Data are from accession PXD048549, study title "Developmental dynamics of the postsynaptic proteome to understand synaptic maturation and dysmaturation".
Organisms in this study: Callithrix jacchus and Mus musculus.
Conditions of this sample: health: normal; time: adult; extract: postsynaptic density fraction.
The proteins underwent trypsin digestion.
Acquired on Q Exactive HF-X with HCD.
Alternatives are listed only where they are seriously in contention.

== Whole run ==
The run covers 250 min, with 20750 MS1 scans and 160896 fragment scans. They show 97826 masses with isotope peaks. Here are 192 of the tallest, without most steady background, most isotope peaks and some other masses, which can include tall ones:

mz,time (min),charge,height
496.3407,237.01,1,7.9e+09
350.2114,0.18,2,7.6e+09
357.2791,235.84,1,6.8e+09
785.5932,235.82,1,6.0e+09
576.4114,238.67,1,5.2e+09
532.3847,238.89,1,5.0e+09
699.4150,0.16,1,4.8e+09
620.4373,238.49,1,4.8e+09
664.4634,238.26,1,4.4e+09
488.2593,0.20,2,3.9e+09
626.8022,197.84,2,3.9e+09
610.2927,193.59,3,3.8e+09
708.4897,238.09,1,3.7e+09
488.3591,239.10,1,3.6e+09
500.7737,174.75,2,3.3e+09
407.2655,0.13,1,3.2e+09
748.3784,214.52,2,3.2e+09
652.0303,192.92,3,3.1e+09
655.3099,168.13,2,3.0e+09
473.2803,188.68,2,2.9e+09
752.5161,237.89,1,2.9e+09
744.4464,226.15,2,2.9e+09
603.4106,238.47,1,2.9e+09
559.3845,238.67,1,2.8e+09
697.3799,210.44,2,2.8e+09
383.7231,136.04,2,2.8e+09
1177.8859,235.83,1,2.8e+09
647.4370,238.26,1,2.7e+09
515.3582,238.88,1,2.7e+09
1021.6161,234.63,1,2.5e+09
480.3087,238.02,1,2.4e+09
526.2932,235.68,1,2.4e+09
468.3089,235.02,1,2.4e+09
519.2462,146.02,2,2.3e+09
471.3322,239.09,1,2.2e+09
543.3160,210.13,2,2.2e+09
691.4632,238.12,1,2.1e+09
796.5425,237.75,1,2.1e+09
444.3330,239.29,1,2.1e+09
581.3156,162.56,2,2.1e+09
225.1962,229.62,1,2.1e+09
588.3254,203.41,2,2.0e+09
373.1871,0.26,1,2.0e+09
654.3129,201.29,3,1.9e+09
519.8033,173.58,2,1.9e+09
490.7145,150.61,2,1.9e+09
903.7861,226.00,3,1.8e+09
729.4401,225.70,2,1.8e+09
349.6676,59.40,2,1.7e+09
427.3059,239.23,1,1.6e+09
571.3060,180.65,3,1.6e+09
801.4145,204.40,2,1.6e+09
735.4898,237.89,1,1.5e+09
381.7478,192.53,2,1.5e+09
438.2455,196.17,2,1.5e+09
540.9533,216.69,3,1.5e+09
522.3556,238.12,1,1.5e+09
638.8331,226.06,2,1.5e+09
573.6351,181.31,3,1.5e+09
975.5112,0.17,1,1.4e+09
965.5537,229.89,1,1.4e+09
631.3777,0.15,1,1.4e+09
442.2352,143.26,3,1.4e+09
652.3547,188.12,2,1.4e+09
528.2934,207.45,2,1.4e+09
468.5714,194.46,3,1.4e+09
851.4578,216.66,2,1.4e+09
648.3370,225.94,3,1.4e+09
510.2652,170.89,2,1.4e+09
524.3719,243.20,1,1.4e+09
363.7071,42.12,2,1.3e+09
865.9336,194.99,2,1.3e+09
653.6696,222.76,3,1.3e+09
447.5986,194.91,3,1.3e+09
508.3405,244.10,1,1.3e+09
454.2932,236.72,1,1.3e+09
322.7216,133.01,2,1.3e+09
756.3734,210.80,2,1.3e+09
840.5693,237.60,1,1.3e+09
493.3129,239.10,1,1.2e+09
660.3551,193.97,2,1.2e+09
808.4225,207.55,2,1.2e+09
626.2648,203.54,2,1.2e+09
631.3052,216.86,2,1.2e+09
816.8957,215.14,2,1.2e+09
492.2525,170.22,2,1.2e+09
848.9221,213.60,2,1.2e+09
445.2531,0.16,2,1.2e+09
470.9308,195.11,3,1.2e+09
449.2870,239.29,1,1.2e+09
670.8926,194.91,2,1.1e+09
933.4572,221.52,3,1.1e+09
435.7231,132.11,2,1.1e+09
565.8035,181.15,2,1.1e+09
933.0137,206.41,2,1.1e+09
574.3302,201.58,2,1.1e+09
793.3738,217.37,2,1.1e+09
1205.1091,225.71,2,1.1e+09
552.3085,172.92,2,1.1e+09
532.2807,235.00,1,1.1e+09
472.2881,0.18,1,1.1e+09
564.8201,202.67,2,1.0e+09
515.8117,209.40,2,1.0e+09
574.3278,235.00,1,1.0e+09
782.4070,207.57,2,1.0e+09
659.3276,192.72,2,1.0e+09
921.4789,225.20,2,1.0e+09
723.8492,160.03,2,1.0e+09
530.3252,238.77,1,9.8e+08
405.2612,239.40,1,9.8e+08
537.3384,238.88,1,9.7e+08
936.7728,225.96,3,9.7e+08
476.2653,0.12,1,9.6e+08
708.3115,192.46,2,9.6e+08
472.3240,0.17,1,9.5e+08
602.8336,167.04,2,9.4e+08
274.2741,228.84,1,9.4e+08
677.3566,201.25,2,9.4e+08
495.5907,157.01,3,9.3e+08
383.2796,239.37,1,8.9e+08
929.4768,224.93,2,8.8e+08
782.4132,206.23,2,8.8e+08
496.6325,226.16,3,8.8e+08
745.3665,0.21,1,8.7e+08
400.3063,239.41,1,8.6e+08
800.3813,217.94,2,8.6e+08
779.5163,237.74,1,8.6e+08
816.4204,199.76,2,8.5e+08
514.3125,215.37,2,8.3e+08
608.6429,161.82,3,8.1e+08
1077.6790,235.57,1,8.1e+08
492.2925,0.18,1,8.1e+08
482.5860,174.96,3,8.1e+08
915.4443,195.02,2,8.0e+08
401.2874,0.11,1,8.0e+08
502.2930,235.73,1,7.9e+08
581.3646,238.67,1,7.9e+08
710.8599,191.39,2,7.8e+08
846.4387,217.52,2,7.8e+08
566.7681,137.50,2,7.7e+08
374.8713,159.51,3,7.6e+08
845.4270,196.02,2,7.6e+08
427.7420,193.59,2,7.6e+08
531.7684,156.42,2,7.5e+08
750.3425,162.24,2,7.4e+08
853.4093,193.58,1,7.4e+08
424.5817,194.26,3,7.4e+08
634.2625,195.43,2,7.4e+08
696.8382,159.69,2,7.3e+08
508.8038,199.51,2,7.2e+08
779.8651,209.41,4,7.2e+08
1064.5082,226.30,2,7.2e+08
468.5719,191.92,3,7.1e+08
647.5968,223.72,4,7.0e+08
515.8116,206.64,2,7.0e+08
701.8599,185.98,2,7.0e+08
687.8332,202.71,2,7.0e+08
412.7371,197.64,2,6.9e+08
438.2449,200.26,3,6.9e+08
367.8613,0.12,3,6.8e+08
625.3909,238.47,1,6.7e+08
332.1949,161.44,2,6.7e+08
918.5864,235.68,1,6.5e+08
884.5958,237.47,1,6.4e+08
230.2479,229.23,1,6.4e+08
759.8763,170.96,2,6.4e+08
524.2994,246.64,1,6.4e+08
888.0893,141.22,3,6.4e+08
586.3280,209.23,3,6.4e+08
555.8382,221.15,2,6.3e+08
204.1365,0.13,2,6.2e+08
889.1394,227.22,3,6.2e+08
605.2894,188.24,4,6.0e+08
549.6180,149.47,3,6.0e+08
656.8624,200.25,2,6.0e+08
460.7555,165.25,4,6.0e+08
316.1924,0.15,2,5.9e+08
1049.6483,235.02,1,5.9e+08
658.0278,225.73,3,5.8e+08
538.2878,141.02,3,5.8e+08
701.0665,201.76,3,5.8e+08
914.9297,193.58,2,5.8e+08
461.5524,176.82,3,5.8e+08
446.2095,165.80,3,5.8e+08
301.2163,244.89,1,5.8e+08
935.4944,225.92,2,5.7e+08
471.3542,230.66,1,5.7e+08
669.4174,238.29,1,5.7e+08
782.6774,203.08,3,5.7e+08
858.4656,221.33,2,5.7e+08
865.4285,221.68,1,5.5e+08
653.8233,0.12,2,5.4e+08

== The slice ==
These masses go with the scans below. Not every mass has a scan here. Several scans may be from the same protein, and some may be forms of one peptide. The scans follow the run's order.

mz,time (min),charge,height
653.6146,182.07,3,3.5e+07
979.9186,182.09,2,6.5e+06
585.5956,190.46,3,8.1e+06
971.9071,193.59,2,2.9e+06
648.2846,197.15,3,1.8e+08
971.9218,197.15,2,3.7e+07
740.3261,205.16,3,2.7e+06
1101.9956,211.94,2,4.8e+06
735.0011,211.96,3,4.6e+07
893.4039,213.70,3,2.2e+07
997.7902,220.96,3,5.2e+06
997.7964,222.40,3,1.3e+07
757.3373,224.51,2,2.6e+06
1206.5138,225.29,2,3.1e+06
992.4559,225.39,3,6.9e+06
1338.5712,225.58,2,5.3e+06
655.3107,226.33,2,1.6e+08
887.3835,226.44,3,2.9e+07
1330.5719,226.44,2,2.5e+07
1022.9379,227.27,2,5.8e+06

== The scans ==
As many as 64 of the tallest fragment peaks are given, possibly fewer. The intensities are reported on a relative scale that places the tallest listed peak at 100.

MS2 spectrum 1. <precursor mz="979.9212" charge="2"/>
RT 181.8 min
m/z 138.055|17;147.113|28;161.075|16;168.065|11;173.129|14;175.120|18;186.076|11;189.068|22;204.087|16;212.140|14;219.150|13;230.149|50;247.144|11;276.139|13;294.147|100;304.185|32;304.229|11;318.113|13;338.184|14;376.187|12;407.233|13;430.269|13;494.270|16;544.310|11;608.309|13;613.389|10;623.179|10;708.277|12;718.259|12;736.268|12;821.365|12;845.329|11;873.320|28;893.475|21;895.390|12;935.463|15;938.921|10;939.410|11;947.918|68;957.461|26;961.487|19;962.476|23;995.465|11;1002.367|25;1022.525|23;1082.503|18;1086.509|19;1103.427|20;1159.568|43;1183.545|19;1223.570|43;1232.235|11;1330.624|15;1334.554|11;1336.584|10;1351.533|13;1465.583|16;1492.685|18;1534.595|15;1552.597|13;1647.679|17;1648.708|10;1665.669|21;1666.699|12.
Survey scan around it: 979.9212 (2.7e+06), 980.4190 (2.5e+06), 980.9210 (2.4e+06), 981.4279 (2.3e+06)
Candidate: GMESC(+58.01)GIHETTFNSIM(+15.99)K - 99%
From: Actin, cytoplasmic 2 (Actg1, P63260, Mus musculus) (or a close relative)
What each peak is:
- 147.113: y1
- 161.075: a2
- 189.068: b2
- 230.149: y2-CH4SO
- 276.139: y2-H2O
- 294.147: y2
- 318.113: b3
- 407.233: y3
- 430.269: y4-CH4SO
- 494.270: y4
- 544.310: y5-CH4SO
- 608.309: y5
- 623.179: b6
- 718.259: b7-H2O
- 736.268: b7
- 821.365: y14^2
- 845.329: a8
- 873.320: b8
- 893.475: y8-CH4SO
- 947.918: parent-CH4SO^2
- 957.461: y8
- 1002.367: b9
- 1086.509: y9
- 1103.427: b10
- 1159.568: y10-CH4SO
- 1223.570: y10
- 1351.533: b12
- 1465.583: b13
- 1534.595: b14-H2O
- 1552.597: b14
- 1647.679: b15-H2O
- 1665.669: b15

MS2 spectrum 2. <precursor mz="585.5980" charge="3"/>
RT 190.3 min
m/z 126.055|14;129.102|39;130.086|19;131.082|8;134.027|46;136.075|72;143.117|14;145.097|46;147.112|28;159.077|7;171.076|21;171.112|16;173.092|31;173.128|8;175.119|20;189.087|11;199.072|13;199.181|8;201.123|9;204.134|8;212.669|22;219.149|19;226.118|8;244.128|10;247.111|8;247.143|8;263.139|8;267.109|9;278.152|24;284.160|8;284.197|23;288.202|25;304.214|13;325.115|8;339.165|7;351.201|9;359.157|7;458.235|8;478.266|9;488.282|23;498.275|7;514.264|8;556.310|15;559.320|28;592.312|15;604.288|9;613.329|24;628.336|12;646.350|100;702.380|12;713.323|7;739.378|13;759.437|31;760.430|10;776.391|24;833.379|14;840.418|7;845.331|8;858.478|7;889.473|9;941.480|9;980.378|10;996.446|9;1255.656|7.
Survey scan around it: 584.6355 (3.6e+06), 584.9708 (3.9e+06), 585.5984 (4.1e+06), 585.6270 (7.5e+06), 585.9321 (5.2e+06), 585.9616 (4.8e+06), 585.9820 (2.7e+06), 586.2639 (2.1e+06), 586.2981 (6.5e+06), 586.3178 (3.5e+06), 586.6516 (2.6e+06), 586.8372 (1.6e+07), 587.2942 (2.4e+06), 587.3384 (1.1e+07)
Candidate: ESC(+58.01)GIHETTFNSIMK - 90%
From: Actin, cytoplasmic 2 (Actg1, P63260, Mus musculus) (or a close relative)
What each peak is:
- 129.102: y1-H2O
- 130.086: y1-NH3
- 147.112: y1
- 189.087: a2
- 199.072: b2-H2O
- 278.152: y2
- 478.266: y4
- 592.312: y5
- 604.288: y10^2
- 739.378: y6
- 840.418: y7
- 941.480: y8

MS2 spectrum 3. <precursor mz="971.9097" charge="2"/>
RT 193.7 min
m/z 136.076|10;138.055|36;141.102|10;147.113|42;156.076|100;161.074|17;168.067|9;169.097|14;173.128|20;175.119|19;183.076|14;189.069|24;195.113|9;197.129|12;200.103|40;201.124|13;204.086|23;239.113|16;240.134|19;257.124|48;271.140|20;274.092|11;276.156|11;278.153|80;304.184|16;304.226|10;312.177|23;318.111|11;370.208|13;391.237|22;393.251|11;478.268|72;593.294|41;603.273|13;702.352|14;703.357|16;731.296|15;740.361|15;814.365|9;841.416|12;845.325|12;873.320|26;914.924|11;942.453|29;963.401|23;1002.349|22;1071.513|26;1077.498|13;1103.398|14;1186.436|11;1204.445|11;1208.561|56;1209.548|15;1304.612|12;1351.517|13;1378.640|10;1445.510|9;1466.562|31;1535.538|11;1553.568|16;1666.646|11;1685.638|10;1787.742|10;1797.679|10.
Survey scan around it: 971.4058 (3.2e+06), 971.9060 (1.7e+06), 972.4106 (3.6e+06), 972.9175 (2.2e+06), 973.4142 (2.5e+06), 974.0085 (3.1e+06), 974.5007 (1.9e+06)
Against scan 1, this peptide measures about 16.02 Da lighter. The peaks in common include scan 1's b2, b3, b8, b12 and y1.
Candidate: GMESC(+58.01)GIHETTFNSIMK - 90%
From: Actin, cytoplasmic 2 (Actg1, P63260, Mus musculus) (or a close relative)
What each peak is:
- 147.113: y1
- 161.074: a2
- 189.069: b2
- 278.153: y2
- 318.111: b3
- 391.237: y3
- 478.268: y4
- 845.325: a8
- 873.320: b8
- 963.401: parent-NH3^2
- 1186.436: b11-H2O
- 1351.517: b12

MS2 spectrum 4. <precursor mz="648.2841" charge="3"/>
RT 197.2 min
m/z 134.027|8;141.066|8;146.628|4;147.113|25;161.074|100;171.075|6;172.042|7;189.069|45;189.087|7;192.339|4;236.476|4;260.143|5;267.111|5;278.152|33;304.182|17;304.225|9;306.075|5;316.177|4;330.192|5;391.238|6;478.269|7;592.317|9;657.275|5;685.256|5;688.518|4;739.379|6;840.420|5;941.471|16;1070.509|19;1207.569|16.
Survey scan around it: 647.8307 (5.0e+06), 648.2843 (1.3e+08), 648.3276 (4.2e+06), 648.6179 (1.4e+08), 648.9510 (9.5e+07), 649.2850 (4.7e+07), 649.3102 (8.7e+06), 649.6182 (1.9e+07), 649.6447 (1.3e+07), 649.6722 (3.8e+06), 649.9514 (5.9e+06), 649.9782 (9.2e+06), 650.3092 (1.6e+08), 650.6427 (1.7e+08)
The same neutral mass as scan 3, at another charge, but 4 min later. The peaks in common include that scan's b2, y1, y2, y3 and y4.
Candidate: GMESC(+58.01)GIHETTFNSIMK - 99%
From: Actin, cytoplasmic 2 (Actg1, P63260, Mus musculus) (or a close relative)
What each peak is:
- 147.113: y1
- 161.074: a2
- 189.069: b2
- 260.143: y2-H2O
- 278.152: y2
- 306.075: int(SC(+58.01)G)
- 391.238: y3
- 478.269: y4
- 592.317: y5
- 739.379: y6
- 840.420: y7
- 941.471: y8
- 1070.509: y9
- 1207.569: y10

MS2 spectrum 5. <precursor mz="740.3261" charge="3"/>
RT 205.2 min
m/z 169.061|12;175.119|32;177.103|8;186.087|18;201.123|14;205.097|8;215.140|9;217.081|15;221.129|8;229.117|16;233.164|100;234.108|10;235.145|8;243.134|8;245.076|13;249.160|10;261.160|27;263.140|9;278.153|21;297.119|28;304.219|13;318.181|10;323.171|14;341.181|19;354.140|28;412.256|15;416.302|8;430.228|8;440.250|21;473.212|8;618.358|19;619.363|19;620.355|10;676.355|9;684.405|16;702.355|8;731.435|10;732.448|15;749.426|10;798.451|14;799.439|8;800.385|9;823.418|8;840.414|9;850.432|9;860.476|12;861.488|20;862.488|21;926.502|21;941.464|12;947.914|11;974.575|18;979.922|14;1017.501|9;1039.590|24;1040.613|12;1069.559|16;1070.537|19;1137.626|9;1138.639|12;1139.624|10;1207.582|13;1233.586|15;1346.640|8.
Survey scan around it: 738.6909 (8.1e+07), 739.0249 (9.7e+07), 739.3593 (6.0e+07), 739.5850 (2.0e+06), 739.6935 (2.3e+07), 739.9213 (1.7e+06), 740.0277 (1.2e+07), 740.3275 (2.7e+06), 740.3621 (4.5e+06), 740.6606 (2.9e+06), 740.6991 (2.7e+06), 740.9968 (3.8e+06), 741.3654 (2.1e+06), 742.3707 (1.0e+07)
Against scan 4, this peptide measures about 276.13 Da heavier. The peaks in common include scan 4's y2, y7, y8 and y10.
Candidate: FLGM(+15.99)ESC(+58.01)GIHETTFNSIMK - 70%
From: Actin, cytoplasmic 2 (Actg1, P63260, Mus musculus) (or a close relative), if the peptide is right
What each peak is:
- 233.164: a2
- 261.160: b2
- 278.153: y2
- 318.181: b3
- 823.418: y7-NH3
- 840.414: y7
- 941.464: y8
- 947.914: y17-CH4SO^2
- 979.922: y17^2
- 1070.537: y9
- 1207.582: y10

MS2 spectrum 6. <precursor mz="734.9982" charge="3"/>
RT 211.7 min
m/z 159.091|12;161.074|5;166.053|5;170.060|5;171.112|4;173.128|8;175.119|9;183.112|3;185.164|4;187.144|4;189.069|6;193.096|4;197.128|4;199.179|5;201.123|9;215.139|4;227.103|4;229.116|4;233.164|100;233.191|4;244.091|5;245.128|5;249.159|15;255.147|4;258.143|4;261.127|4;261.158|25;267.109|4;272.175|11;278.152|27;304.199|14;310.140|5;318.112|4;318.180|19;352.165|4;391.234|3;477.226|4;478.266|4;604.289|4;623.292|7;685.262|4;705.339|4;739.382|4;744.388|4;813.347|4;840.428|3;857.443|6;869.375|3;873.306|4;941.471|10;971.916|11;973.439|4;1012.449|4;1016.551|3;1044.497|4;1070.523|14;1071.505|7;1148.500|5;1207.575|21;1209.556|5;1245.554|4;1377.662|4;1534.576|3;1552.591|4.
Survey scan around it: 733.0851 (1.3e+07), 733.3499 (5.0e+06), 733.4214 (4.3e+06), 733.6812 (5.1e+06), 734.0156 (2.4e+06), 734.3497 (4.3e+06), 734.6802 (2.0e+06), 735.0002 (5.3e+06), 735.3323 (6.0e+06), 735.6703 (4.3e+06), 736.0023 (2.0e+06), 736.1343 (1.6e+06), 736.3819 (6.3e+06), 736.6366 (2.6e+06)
Against scan 4, this peptide measures about 260.14 Da heavier. Recurring here: that scan's y2, y3, y4, y6, y7, y8, y9 and y10.
Candidate: FLGMESC(+58.01)GIHETTFNSIMK - 99%
From: Actin, cytoplasmic 2 (Actg1, P63260, Mus musculus) (or a close relative)
What each peak is:
- 161.074: int(GM-CO)
- 171.112: int(LG)
- 173.128: int(SI-CO)
- 183.112: int(SI-H2O)
- 189.069: int(GM)
- 201.123: int(SI)
- 233.164: a2
- 245.128: int(IM)
- 261.127: y2-NH3
- 261.158: b2
- 267.109: int(HE)
- 278.152: y2
- 318.112: int(GME)
- 318.180: b3
- 391.234: y3
- 478.266: y4
- 604.289: y10^2
- 739.382: y6
- 840.428: y7
- 869.375: y15-NH3^2
- 941.471: y8
- 971.916: y17^2
- 1070.523: y9
- 1207.575: y10
- 1377.662: y12

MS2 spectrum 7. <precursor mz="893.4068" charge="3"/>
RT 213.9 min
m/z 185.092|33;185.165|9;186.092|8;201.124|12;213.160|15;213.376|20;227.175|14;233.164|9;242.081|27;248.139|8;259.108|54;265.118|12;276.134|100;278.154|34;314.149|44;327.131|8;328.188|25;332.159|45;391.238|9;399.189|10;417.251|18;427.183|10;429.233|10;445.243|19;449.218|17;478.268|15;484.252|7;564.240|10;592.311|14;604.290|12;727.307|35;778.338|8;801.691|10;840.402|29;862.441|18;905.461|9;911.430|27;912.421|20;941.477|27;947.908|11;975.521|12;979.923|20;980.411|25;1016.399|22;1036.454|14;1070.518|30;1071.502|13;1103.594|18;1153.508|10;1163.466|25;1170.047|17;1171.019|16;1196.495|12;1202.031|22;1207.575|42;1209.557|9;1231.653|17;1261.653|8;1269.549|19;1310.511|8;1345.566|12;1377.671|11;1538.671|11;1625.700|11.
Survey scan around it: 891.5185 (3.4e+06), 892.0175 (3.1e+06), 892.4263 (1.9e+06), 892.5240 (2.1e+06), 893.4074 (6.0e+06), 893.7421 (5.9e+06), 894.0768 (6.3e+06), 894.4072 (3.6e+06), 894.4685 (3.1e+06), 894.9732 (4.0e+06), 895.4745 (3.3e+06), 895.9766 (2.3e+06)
Relative to scan 6, this peptide measures about 475.23 Da heavier. The peaks in common include scan 6's y2, y3, y4, y8, y9, y10, y10^2 and y12.
Candidate: FQPSFLGM(+15.99)ESC(+58.01)GIHETTFNSIMK - 99%
From: Actin, cytoplasmic 2 (Actg1, P63260, Mus musculus) (or a close relative)
What each peak is:
- 248.139: a2
- 259.108: b2-NH3
- 276.134: b2
- 278.154: y2
- 314.149: int(PSF-H2O)
- 332.159: int(PSF)
- 391.238: y3
- 445.243: int(PSFL)
- 478.268: y4
- 592.311: y5
- 604.290: y10^2
- 801.691: y21^3
- 941.477: y8
- 979.923: y17^2
- 1036.454: y18^2
- 1070.518: y9
- 1153.508: y20^2
- 1202.031: y21^2
- 1207.575: y10
- 1377.671: y12
- 1538.671: y13
- 1625.700: y14

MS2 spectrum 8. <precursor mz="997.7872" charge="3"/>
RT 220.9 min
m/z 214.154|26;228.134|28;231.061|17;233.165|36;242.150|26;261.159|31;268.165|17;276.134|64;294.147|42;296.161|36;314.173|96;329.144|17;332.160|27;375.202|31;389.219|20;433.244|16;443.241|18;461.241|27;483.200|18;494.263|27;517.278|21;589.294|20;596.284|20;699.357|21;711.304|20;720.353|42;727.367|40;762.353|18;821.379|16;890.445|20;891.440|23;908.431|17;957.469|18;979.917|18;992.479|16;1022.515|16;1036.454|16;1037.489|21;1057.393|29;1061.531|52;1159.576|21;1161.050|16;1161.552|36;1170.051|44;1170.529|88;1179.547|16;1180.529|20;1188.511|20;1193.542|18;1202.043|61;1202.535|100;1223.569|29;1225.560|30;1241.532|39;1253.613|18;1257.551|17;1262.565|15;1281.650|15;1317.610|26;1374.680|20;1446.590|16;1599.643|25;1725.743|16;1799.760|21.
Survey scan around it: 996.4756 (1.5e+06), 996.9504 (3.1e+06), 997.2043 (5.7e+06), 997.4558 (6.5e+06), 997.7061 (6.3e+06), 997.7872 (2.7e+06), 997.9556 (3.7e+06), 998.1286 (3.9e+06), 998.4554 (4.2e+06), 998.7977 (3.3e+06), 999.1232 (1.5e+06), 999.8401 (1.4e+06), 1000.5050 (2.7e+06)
Relative to scan 7, this peptide measures about 313.14 Da heavier. The peaks in common include scan 7's y17^2, y18^2 and y21^2.
Candidate: EALFQPSFLGMESC(+58.01)GIHETTFNSIM(+15.99)K - 90%
From: Actin, cytoplasmic 2 (Actg1, P63260, Mus musculus) (or a close relative)
What each peak is:
- 294.147: y2
- 296.161: b3-H2O
- 314.173: b3
- 332.160: int(PSF)
- 389.219: y3-H2O
- 433.244: a4
- 461.241: b4
- 494.263: y4
- 589.294: b5
- 821.379: y14^2
- 957.469: y8
- 979.917: y17^2
- 1022.515: y9-CH4SO
- 1036.454: y18^2
- 1159.576: y10-CH4SO
- 1193.542: y21-NH3^2
- 1202.043: y21^2
- 1202.535: y21^2 13C
- 1223.569: y10
- 1257.551: y22-NH3^2

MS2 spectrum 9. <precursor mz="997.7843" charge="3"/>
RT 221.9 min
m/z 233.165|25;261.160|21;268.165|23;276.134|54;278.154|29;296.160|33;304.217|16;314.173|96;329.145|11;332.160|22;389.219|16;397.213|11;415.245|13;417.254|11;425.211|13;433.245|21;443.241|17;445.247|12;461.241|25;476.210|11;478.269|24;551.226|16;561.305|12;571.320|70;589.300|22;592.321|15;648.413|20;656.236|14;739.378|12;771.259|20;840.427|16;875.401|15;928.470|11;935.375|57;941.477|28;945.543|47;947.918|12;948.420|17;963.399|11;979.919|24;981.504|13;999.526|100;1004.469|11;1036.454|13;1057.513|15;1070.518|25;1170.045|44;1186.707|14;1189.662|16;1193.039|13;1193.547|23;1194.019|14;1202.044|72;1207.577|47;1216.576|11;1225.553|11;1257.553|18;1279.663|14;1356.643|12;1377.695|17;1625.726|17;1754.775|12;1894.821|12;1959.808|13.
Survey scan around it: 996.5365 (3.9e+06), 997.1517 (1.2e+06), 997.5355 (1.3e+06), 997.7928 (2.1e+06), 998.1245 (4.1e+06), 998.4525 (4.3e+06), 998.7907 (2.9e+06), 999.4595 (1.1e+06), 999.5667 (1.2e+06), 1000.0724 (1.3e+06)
The same precursor as scan 8. A modification may sit on another residue here, which would move the fragments between the two sites. Recurring here: that scan's b3, b4, b5, y17^2, y18^2 and y21^2.
Candidate: EALFQPSFLGM(+15.99)ESC(+58.01)GIHETTFNSIMK - 90%
From: Actin, cytoplasmic 2 (Actg1, P63260, Mus musculus) (or a close relative)
What each peak is:
- 278.154: y2
- 296.160: b3-H2O
- 314.173: b3
- 332.160: int(PSF)
- 389.219: int(LFQ)
- 433.245: a4
- 445.247: int(PSFL)
- 461.241: b4
- 478.269: y4
- 561.305: a5
- 589.300: b5
- 592.321: y5
- 739.378: y6
- 840.427: y7
- 941.477: y8
- 947.918: y17-CH4SO^2
- 948.420: y17-CH4SO^2 13C
- 979.919: y17^2
- 1036.454: y18^2
- 1070.518: y9
- 1170.045: y21-CH4SO^2
- 1193.039: y21-H2O^2
- 1193.547: y21-H2O^2 13C
- 1202.044: y21^2
- 1207.577: y10
- 1257.553: b22^2
- 1377.695: y12
- 1625.726: y14
- 1754.775: y15
- 1894.821: y17-CH4SO

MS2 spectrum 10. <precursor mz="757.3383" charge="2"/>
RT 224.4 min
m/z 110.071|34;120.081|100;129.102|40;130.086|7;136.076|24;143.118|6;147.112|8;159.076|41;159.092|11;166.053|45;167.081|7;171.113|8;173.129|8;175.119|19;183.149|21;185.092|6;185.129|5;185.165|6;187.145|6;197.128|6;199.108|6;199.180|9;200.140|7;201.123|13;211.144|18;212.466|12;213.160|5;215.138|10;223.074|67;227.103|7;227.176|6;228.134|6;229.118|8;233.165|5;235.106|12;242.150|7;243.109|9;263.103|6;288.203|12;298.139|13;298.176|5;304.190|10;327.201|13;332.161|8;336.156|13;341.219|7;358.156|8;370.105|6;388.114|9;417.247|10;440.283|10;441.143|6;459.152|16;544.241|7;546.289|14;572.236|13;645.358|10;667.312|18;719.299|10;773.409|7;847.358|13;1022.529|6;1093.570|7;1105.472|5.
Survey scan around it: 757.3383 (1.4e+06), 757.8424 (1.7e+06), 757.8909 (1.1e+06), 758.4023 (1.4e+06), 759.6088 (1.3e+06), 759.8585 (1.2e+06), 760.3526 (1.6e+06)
Candidate: C(+58.01)PEALFQPSFLGM(+15.99) - 99%
From: Actin, cytoplasmic 2 (Actg1, P63260, Mus musculus) (or a close relative)
What each peak is:
- 120.081: immonium F
- 159.076: y2-CH4SO
- 166.053: y1
- 223.074: y2
- 298.139: int(PEA)
- 332.161: int(PSF)
- 336.156: y3
- 370.105: b3-H2O
- 388.114: b3
- 441.143: b4-H2O
- 459.152: b4
- 544.241: a5
- 572.236: b5
- 667.312: y6
- 719.299: b6
- 847.358: b7

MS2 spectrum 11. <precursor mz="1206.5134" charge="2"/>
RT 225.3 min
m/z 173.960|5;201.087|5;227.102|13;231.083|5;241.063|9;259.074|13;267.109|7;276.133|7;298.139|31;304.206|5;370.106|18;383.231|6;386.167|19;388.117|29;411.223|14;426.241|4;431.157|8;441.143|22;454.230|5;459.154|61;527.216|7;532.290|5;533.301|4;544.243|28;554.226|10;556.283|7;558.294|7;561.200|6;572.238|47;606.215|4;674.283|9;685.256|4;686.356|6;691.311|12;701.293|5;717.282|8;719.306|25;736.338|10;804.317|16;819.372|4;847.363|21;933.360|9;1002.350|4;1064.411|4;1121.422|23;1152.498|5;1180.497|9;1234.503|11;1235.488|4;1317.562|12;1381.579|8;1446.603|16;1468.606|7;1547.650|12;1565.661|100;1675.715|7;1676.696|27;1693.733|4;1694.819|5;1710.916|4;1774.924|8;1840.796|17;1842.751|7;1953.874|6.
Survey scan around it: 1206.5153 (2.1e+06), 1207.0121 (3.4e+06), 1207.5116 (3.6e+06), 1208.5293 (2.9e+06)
Compared with scan 10, the neutral mass is about 898.35 Da heavier. The peaks in common include scan 10's b3, b4, b5, b6 and b7. Moved by the same mass: that scan's y1 to 1064.411 (y9 here), y2 to 1121.422 (y10 here), y3 to 1234.503 (y11 here), y6 to 1565.661 (y14 here).
Candidate: C(+58.01)PEALFQPSFLGMESC(+58.01)GIHET - 99%
From: Actin, cytoplasmic 2 (Actg1, P63260, Mus musculus) (or a close relative)
What each peak is:
- 201.087: int(EA)
- 227.102: int(PE)
- 241.063: b2-H2O
- 259.074: b2
- 267.109: int(HE)
- 276.133: int(FQ)
- 298.139: int(PEA)
- 370.106: b3-H2O
- 386.167: y3
- 388.117: b3
- 411.223: int(PEAL)
- 431.157: a4
- 441.143: b4-H2O
- 459.154: b4
- 544.243: a5
- 554.226: b5-H2O
- 558.294: int(PEALF)
- 572.238: b5
- 691.311: a6
- 701.293: b6-H2O
- 717.282: y6
- 719.306: b6
- 804.317: y7
- 819.372: a7
- 847.363: b7
- 933.360: y8
- 1064.411: y9
- 1121.422: y10
- 1234.503: y11
- 1381.579: y12
- 1468.606: y13
- 1547.650: y14-H2O
- 1565.661: y14
- 1675.715: y15-H2O
- 1676.696: y15-NH3
- 1840.796: y16
- 1953.874: y17

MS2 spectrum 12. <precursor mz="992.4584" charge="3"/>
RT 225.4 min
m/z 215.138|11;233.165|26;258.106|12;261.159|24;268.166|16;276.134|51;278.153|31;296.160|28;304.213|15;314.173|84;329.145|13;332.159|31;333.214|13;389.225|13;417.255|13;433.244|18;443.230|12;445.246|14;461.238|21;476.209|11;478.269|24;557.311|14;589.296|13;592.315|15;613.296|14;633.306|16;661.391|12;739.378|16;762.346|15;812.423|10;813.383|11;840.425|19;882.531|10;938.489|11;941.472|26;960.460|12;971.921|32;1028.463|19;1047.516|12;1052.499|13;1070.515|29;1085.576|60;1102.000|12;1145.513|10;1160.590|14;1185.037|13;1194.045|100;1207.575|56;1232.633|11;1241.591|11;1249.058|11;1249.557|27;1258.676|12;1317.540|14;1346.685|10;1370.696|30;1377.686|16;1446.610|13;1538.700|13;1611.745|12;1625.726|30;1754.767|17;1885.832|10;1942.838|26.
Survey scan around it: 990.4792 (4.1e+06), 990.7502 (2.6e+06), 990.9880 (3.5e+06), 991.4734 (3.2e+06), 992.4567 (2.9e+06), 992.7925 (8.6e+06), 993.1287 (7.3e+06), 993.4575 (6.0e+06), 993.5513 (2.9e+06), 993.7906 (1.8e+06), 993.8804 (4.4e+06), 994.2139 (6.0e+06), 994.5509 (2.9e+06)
Relative to scan 9, the neutral mass is about 15.98 Da lighter. Shared peaks include scan 9's y6, y7, y8, y9, y10, y12, y14 and y15. Shifted by that mass, divided by the ion's charge: that scan's b22^2 to 1249.557, y17^2 to 971.921, y18^2 to 1028.463, y21^2 to 1194.045.
Candidate: EALFQPSFLGMESC(+58.01)GIHETTFNSIMK - 99%
From: Actin, cytoplasmic 2 (Actg1, P63260, Mus musculus) (or a close relative)
What each peak is:
- 233.165: int(LF-CO)
- 261.159: int(LF)
- 276.134: int(FQ)
- 278.153: y2
- 296.160: b3-H2O
- 314.173: b3
- 332.159: int(PSF)
- 433.244: a4
- 443.230: b4-H2O
- 445.246: int(PSFL)
- 461.238: b4
- 478.269: y4
- 589.296: b5
- 592.315: y5
- 633.306: int(PSFLGM)
- 739.378: y6
- 813.383: y14^2
- 840.425: y7
- 941.472: y8
- 971.921: y17^2
- 1028.463: y18^2
- 1052.499: y9-H2O
- 1070.515: y9
- 1102.000: y19^2
- 1145.513: y20^2
- 1185.037: y21-H2O^2
- 1194.045: y21^2
- 1207.575: y10
- 1249.058: y22-H2O^2
- 1249.557: b22^2
- 1377.686: y12
- 1538.700: y13
- 1625.726: y14
- 1754.767: y15
- 1885.832: y16
- 1942.838: y17

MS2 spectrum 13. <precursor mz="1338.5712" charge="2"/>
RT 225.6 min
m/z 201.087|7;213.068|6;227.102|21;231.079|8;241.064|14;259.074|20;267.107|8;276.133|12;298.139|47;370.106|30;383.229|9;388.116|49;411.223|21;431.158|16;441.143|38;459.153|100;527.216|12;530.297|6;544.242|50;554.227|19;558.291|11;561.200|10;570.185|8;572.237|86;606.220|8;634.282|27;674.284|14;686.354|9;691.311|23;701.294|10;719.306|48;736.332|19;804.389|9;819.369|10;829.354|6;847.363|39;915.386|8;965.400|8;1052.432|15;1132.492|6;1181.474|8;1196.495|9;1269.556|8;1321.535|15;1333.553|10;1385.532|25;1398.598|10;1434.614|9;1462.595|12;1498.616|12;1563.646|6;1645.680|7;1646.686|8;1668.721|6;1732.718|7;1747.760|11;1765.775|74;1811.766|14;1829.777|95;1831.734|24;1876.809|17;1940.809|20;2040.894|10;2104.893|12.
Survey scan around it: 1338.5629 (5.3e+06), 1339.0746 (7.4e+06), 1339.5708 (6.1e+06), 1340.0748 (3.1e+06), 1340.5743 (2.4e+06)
Relative to scan 10, the neutral mass is about 1162.47 Da heavier. The peaks in common include that scan's b3, b4, b5, b6 and b7. Moved by the same mass: scan 10's y2 to 1385.532 (y12 here), y3 to 1498.616 (y13 here), y6 to 1829.777 (y16 here).
Candidate: C(+58.01)PEALFQPSFLGM(+15.99)ESC(+58.01)GIHETTF - 99%
From: Actin, cytoplasmic 2 (Actg1, P63260, Mus musculus) (or a close relative)
What each peak is:
- 201.087: int(EA)
- 227.102: int(PE)
- 231.079: a2
- 241.064: b2-H2O
- 259.074: b2
- 267.107: int(HE)
- 276.133: int(FQ)
- 298.139: int(PEA)
- 370.106: b3-H2O
- 388.116: b3
- 411.223: int(PEAL)
- 431.158: a4
- 441.143: b4-H2O
- 459.153: b4
- 544.242: a5
- 554.227: b5-H2O
- 558.291: int(PEALF)
- 572.237: b5
- 634.282: y5
- 686.354: int(PEALFQ)
- 691.311: a6
- 701.294: b6-H2O
- 719.306: b6
- 804.389: y7
- 819.369: a7
- 829.354: b7-H2O
- 847.363: b7
- 915.386: y16^2
- 965.400: y8
- 1052.432: y9
- 1181.474: y10
- 1196.495: b21-H2O^2
- 1321.535: y12-CH4SO
- 1385.532: y12
- 1434.614: y13-CH4SO
- 1498.616: y13
- 1645.680: y14
- 1646.686: y14 13C
- 1668.721: y15-CH4SO
- 1732.718: y15
- 1765.775: y16-CH4SO
- 1811.766: y16-H2O
- 1829.777: y16
- 1940.809: y17-NH3
- 2040.894: y18-CH4SO
- 2104.893: y18

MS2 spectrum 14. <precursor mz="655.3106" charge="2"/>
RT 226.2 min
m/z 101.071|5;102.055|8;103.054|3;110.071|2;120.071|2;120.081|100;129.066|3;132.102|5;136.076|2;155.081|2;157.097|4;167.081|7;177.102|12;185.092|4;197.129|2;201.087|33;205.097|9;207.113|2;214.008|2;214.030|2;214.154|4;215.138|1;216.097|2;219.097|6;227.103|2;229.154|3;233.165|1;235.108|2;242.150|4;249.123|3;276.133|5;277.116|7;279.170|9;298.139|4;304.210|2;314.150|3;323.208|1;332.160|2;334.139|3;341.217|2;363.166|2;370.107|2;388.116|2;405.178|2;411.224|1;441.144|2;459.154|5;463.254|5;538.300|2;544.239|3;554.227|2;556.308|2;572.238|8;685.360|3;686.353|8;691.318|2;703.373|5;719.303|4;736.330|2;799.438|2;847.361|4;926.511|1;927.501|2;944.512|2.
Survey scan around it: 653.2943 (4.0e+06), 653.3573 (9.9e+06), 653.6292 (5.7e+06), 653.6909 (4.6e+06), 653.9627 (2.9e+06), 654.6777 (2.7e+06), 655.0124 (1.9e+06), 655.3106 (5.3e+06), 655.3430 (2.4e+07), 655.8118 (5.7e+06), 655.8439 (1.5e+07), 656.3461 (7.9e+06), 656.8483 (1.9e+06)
Candidate: C(+58.01)PEALFQPSFL - 50%; or C(+58.01)PEAIFQPSFL - 50%
From: Actin, cytoplasmic 2 (Actg1, P63260, Mus musculus) (or a close relative)
What each peak is, taking the likeliest candidate:
- 101.071: immonium Q
- 102.055: immonium E
- 120.081: immonium F
- 132.102: y1
- 157.097: int(PS-CO)
- 167.081: int(PS-H2O)
- 185.092: int(PS)
- 201.087: int(EA)
- 207.113: int(SF-CO)
- 227.103: int(PE)
- 235.108: int(SF)
- 276.133: int(FQ)
- 279.170: y2
- 298.139: int(PEA)
- 314.150: int(PSF-H2O)
- 332.160: int(PSF)
- 370.107: b3-H2O
- 388.116: b3
- 411.224: int(PEAL)
- 441.144: b4-H2O
- 459.154: b4
- 463.254: y4
- 544.239: a5
- 554.227: b5-H2O
- 572.238: b5
- 686.353: int(PEALFQ)
- 719.303: b6
- 847.361: b7

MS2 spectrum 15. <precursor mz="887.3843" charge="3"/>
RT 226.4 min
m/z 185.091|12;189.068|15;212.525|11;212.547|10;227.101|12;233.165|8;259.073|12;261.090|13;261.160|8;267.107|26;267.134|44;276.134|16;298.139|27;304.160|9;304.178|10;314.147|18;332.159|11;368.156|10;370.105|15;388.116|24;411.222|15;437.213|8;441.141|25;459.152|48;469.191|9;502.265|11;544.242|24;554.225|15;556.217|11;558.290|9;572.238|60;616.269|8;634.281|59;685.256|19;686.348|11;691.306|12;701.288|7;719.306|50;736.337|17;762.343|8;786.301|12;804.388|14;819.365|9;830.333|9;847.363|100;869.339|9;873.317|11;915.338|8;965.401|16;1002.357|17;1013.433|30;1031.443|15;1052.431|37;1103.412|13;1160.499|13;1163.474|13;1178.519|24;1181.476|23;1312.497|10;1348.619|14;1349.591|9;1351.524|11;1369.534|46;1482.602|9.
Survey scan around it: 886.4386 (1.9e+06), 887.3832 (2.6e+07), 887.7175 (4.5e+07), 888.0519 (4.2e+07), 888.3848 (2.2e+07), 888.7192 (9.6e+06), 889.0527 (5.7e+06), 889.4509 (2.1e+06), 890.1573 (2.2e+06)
Compared with scan 13, the neutral mass is about 16.00 Da lighter. Recurring here: scan 13's b5, b6, b7, y5, y7, y8, y9 and y10. Shifted by that mass: scan 13's y12 to 1369.534, y13 to 1482.602.
Candidate: C(+58.01)PEALFQPSFLGMESC(+58.01)GIHETTF - 99%
From: Actin, cytoplasmic 2 (Actg1, P63260, Mus musculus) (or a close relative)
What each peak is:
- 185.091: int(PS)
- 189.068: int(GM)
- 227.101: int(PE)
- 233.165: int(LF-CO)
- 259.073: b2
- 261.090: int(ME)
- 261.160: int(LF)
- 267.107: int(HE)
- 267.134: y2
- 276.134: int(FQ)
- 298.139: int(PEA)
- 314.147: int(PSF-H2O)
- 332.159: int(PSF)
- 368.156: int(HET)
- 370.105: b3-H2O
- 388.116: b3
- 411.222: int(PEAL)
- 437.213: int(GIHE)
- 441.141: b4-H2O
- 459.152: b4
- 502.265: int(PSFLG)
- 544.242: a5
- 554.225: b5-H2O
- 558.290: int(PEALF)
- 572.238: b5
- 616.269: y5-H2O
- 634.281: y5
- 686.348: int(PEALFQ)
- 691.306: a6
- 701.288: b6-H2O
- 719.306: b6
- 804.388: y7
- 819.365: a7
- 830.333: b7-NH3
- 847.363: b7
- 965.401: y8
- 1013.433: b9-H2O
- 1031.443: b9
- 1052.431: y9
- 1160.499: b10-H2O
- 1163.474: y10-H2O
- 1178.519: b10
- 1181.476: y10
- 1312.497: y11
- 1348.619: b12
- 1351.524: y12-H2O
- 1369.534: y12
- 1482.602: y13

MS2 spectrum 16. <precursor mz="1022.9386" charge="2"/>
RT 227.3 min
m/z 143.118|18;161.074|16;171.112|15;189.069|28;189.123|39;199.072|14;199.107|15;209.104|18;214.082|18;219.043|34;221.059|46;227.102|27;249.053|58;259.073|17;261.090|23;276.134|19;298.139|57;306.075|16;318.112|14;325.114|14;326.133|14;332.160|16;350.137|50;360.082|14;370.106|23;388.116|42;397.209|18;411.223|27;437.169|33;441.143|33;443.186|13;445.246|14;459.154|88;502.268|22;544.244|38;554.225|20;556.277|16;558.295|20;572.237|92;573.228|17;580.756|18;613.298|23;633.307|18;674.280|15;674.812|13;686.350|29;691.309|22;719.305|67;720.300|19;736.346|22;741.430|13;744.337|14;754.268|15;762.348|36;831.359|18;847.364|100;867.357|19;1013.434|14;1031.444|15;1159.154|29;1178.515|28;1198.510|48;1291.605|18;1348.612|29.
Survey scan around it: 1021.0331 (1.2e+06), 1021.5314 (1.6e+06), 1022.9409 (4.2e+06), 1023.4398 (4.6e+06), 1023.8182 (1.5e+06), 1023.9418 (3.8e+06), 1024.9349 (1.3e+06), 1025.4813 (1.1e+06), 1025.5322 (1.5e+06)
Against scan 11, the neutral mass is about 367.15 Da lighter. Recurring here: scan 11's b2, b3, b4, b5, b6 and b7. Shifted by that mass: scan 11's y6 to 350.137 (y3 here), y7 to 437.169 (y4 here), y10 to 754.268 (y7 here), y11 to 867.357 (y8 here), y14 to 1198.510 (y11 here).
Candidate: C(+58.01)PEALFQPSFLGMESC(+58.01)GI - 99%
From: Actin, cytoplasmic 2 (Actg1, P63260, Mus musculus) (or a close relative)
What each peak is:
- 161.074: int(GM-CO)
- 171.112: y2-H2O
- 189.069: int(GM)
- 189.123: y2
- 199.107: int(PE-CO)
- 219.043: int(C(+58.01)G)
- 221.059: int(SC(+58.01)-CO)
- 227.102: int(PE)
- 249.053: int(SC(+58.01))
- 259.073: b2
- 261.090: int(ME)
- 276.134: int(FQ)
- 298.139: int(PEA)
- 306.075: int(SC(+58.01)G)
- 318.112: int(GME)
- 332.160: int(PSF)
- 350.137: y3
- 370.106: b3-H2O
- 388.116: b3
- 411.223: int(PEAL)
- 437.169: y4
- 441.143: b4-H2O
- 445.246: int(PSFL)
- 459.154: b4
- 502.268: int(PSFLG)
- 544.244: a5
- 554.225: b5-H2O
- 558.295: int(PEALF)
- 572.237: b5
- 633.307: int(PSFLGM)
- 686.350: int(PEALFQ)
- 691.309: a6
- 719.305: b6
- 754.268: y7
- 847.364: b7
- 867.357: y8
- 1013.434: b9-H2O
- 1031.444: b9
- 1178.515: b10
- 1198.510: y11
- 1291.605: b11
- 1348.612: b12

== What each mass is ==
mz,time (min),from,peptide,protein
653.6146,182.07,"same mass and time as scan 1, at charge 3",GMESC(+58.01)GIHETTFNSIM(+15.99)K,Actg1 (or a close relative)
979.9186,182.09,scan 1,GMESC(+58.01)GIHETTFNSIM(+15.99)K,Actg1 (or a close relative)
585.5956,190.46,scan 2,ESC(+58.01)GIHETTFNSIMK,Actg1 (or a close relative)
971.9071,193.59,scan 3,GMESC(+58.01)GIHETTFNSIMK,Actg1 (or a close relative)
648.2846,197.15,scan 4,GMESC(+58.01)GIHETTFNSIMK,Actg1 (or a close relative)
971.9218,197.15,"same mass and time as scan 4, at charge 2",GMESC(+58.01)GIHETTFNSIMK,Actg1 (or a close relative)
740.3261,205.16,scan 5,FLGM(+15.99)ESC(+58.01)GIHETTFNSIMK (uncertain),"Actg1 (or a close relative), if the peptide is right"
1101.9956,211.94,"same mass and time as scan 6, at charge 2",FLGMESC(+58.01)GIHETTFNSIMK,Actg1 (or a close relative)
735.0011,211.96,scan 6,FLGMESC(+58.01)GIHETTFNSIMK,Actg1 (or a close relative)
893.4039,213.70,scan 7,FQPSFLGM(+15.99)ESC(+58.01)GIHETTFNSIMK,Actg1 (or a close relative)
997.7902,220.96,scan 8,EALFQPSFLGMESC(+58.01)GIHETTFNSIM(+15.99)K,Actg1 (or a close relative)
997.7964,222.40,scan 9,EALFQPSFLGM(+15.99)ESC(+58.01)GIHETTFNSIMK,Actg1 (or a close relative)
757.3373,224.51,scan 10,C(+58.01)PEALFQPSFLGM(+15.99),Actg1 (or a close relative)
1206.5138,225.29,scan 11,C(+58.01)PEALFQPSFLGMESC(+58.01)GIHET,Actg1 (or a close relative)
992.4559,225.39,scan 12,EALFQPSFLGMESC(+58.01)GIHETTFNSIMK,Actg1 (or a close relative)
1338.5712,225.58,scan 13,C(+58.01)PEALFQPSFLGM(+15.99)ESC(+58.01)GIHETTF,Actg1 (or a close relative)
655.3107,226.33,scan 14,C(+58.01)PEALFQPSFL (I or L uncertain),Actg1 (or a close relative)
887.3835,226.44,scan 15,C(+58.01)PEALFQPSFLGMESC(+58.01)GIHETTF,Actg1 (or a close relative)
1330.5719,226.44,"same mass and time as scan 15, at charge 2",C(+58.01)PEALFQPSFLGMESC(+58.01)GIHETTF,Actg1 (or a close relative)
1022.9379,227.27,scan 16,C(+58.01)PEALFQPSFLGMESC(+58.01)GI,Actg1 (or a close relative)

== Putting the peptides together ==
- Scans 1, 2, 3, 4, 6, 7, 8, 9, 10, 11, 12, 13, 14, 15 and 16: 10 peptides of Actin, cytoplasmic 2 (Actg1, P63260, Mus musculus). These scans cover residues 257-284 of its 375 residues. Each could also come from a close relative. Scan 5 may belong here too.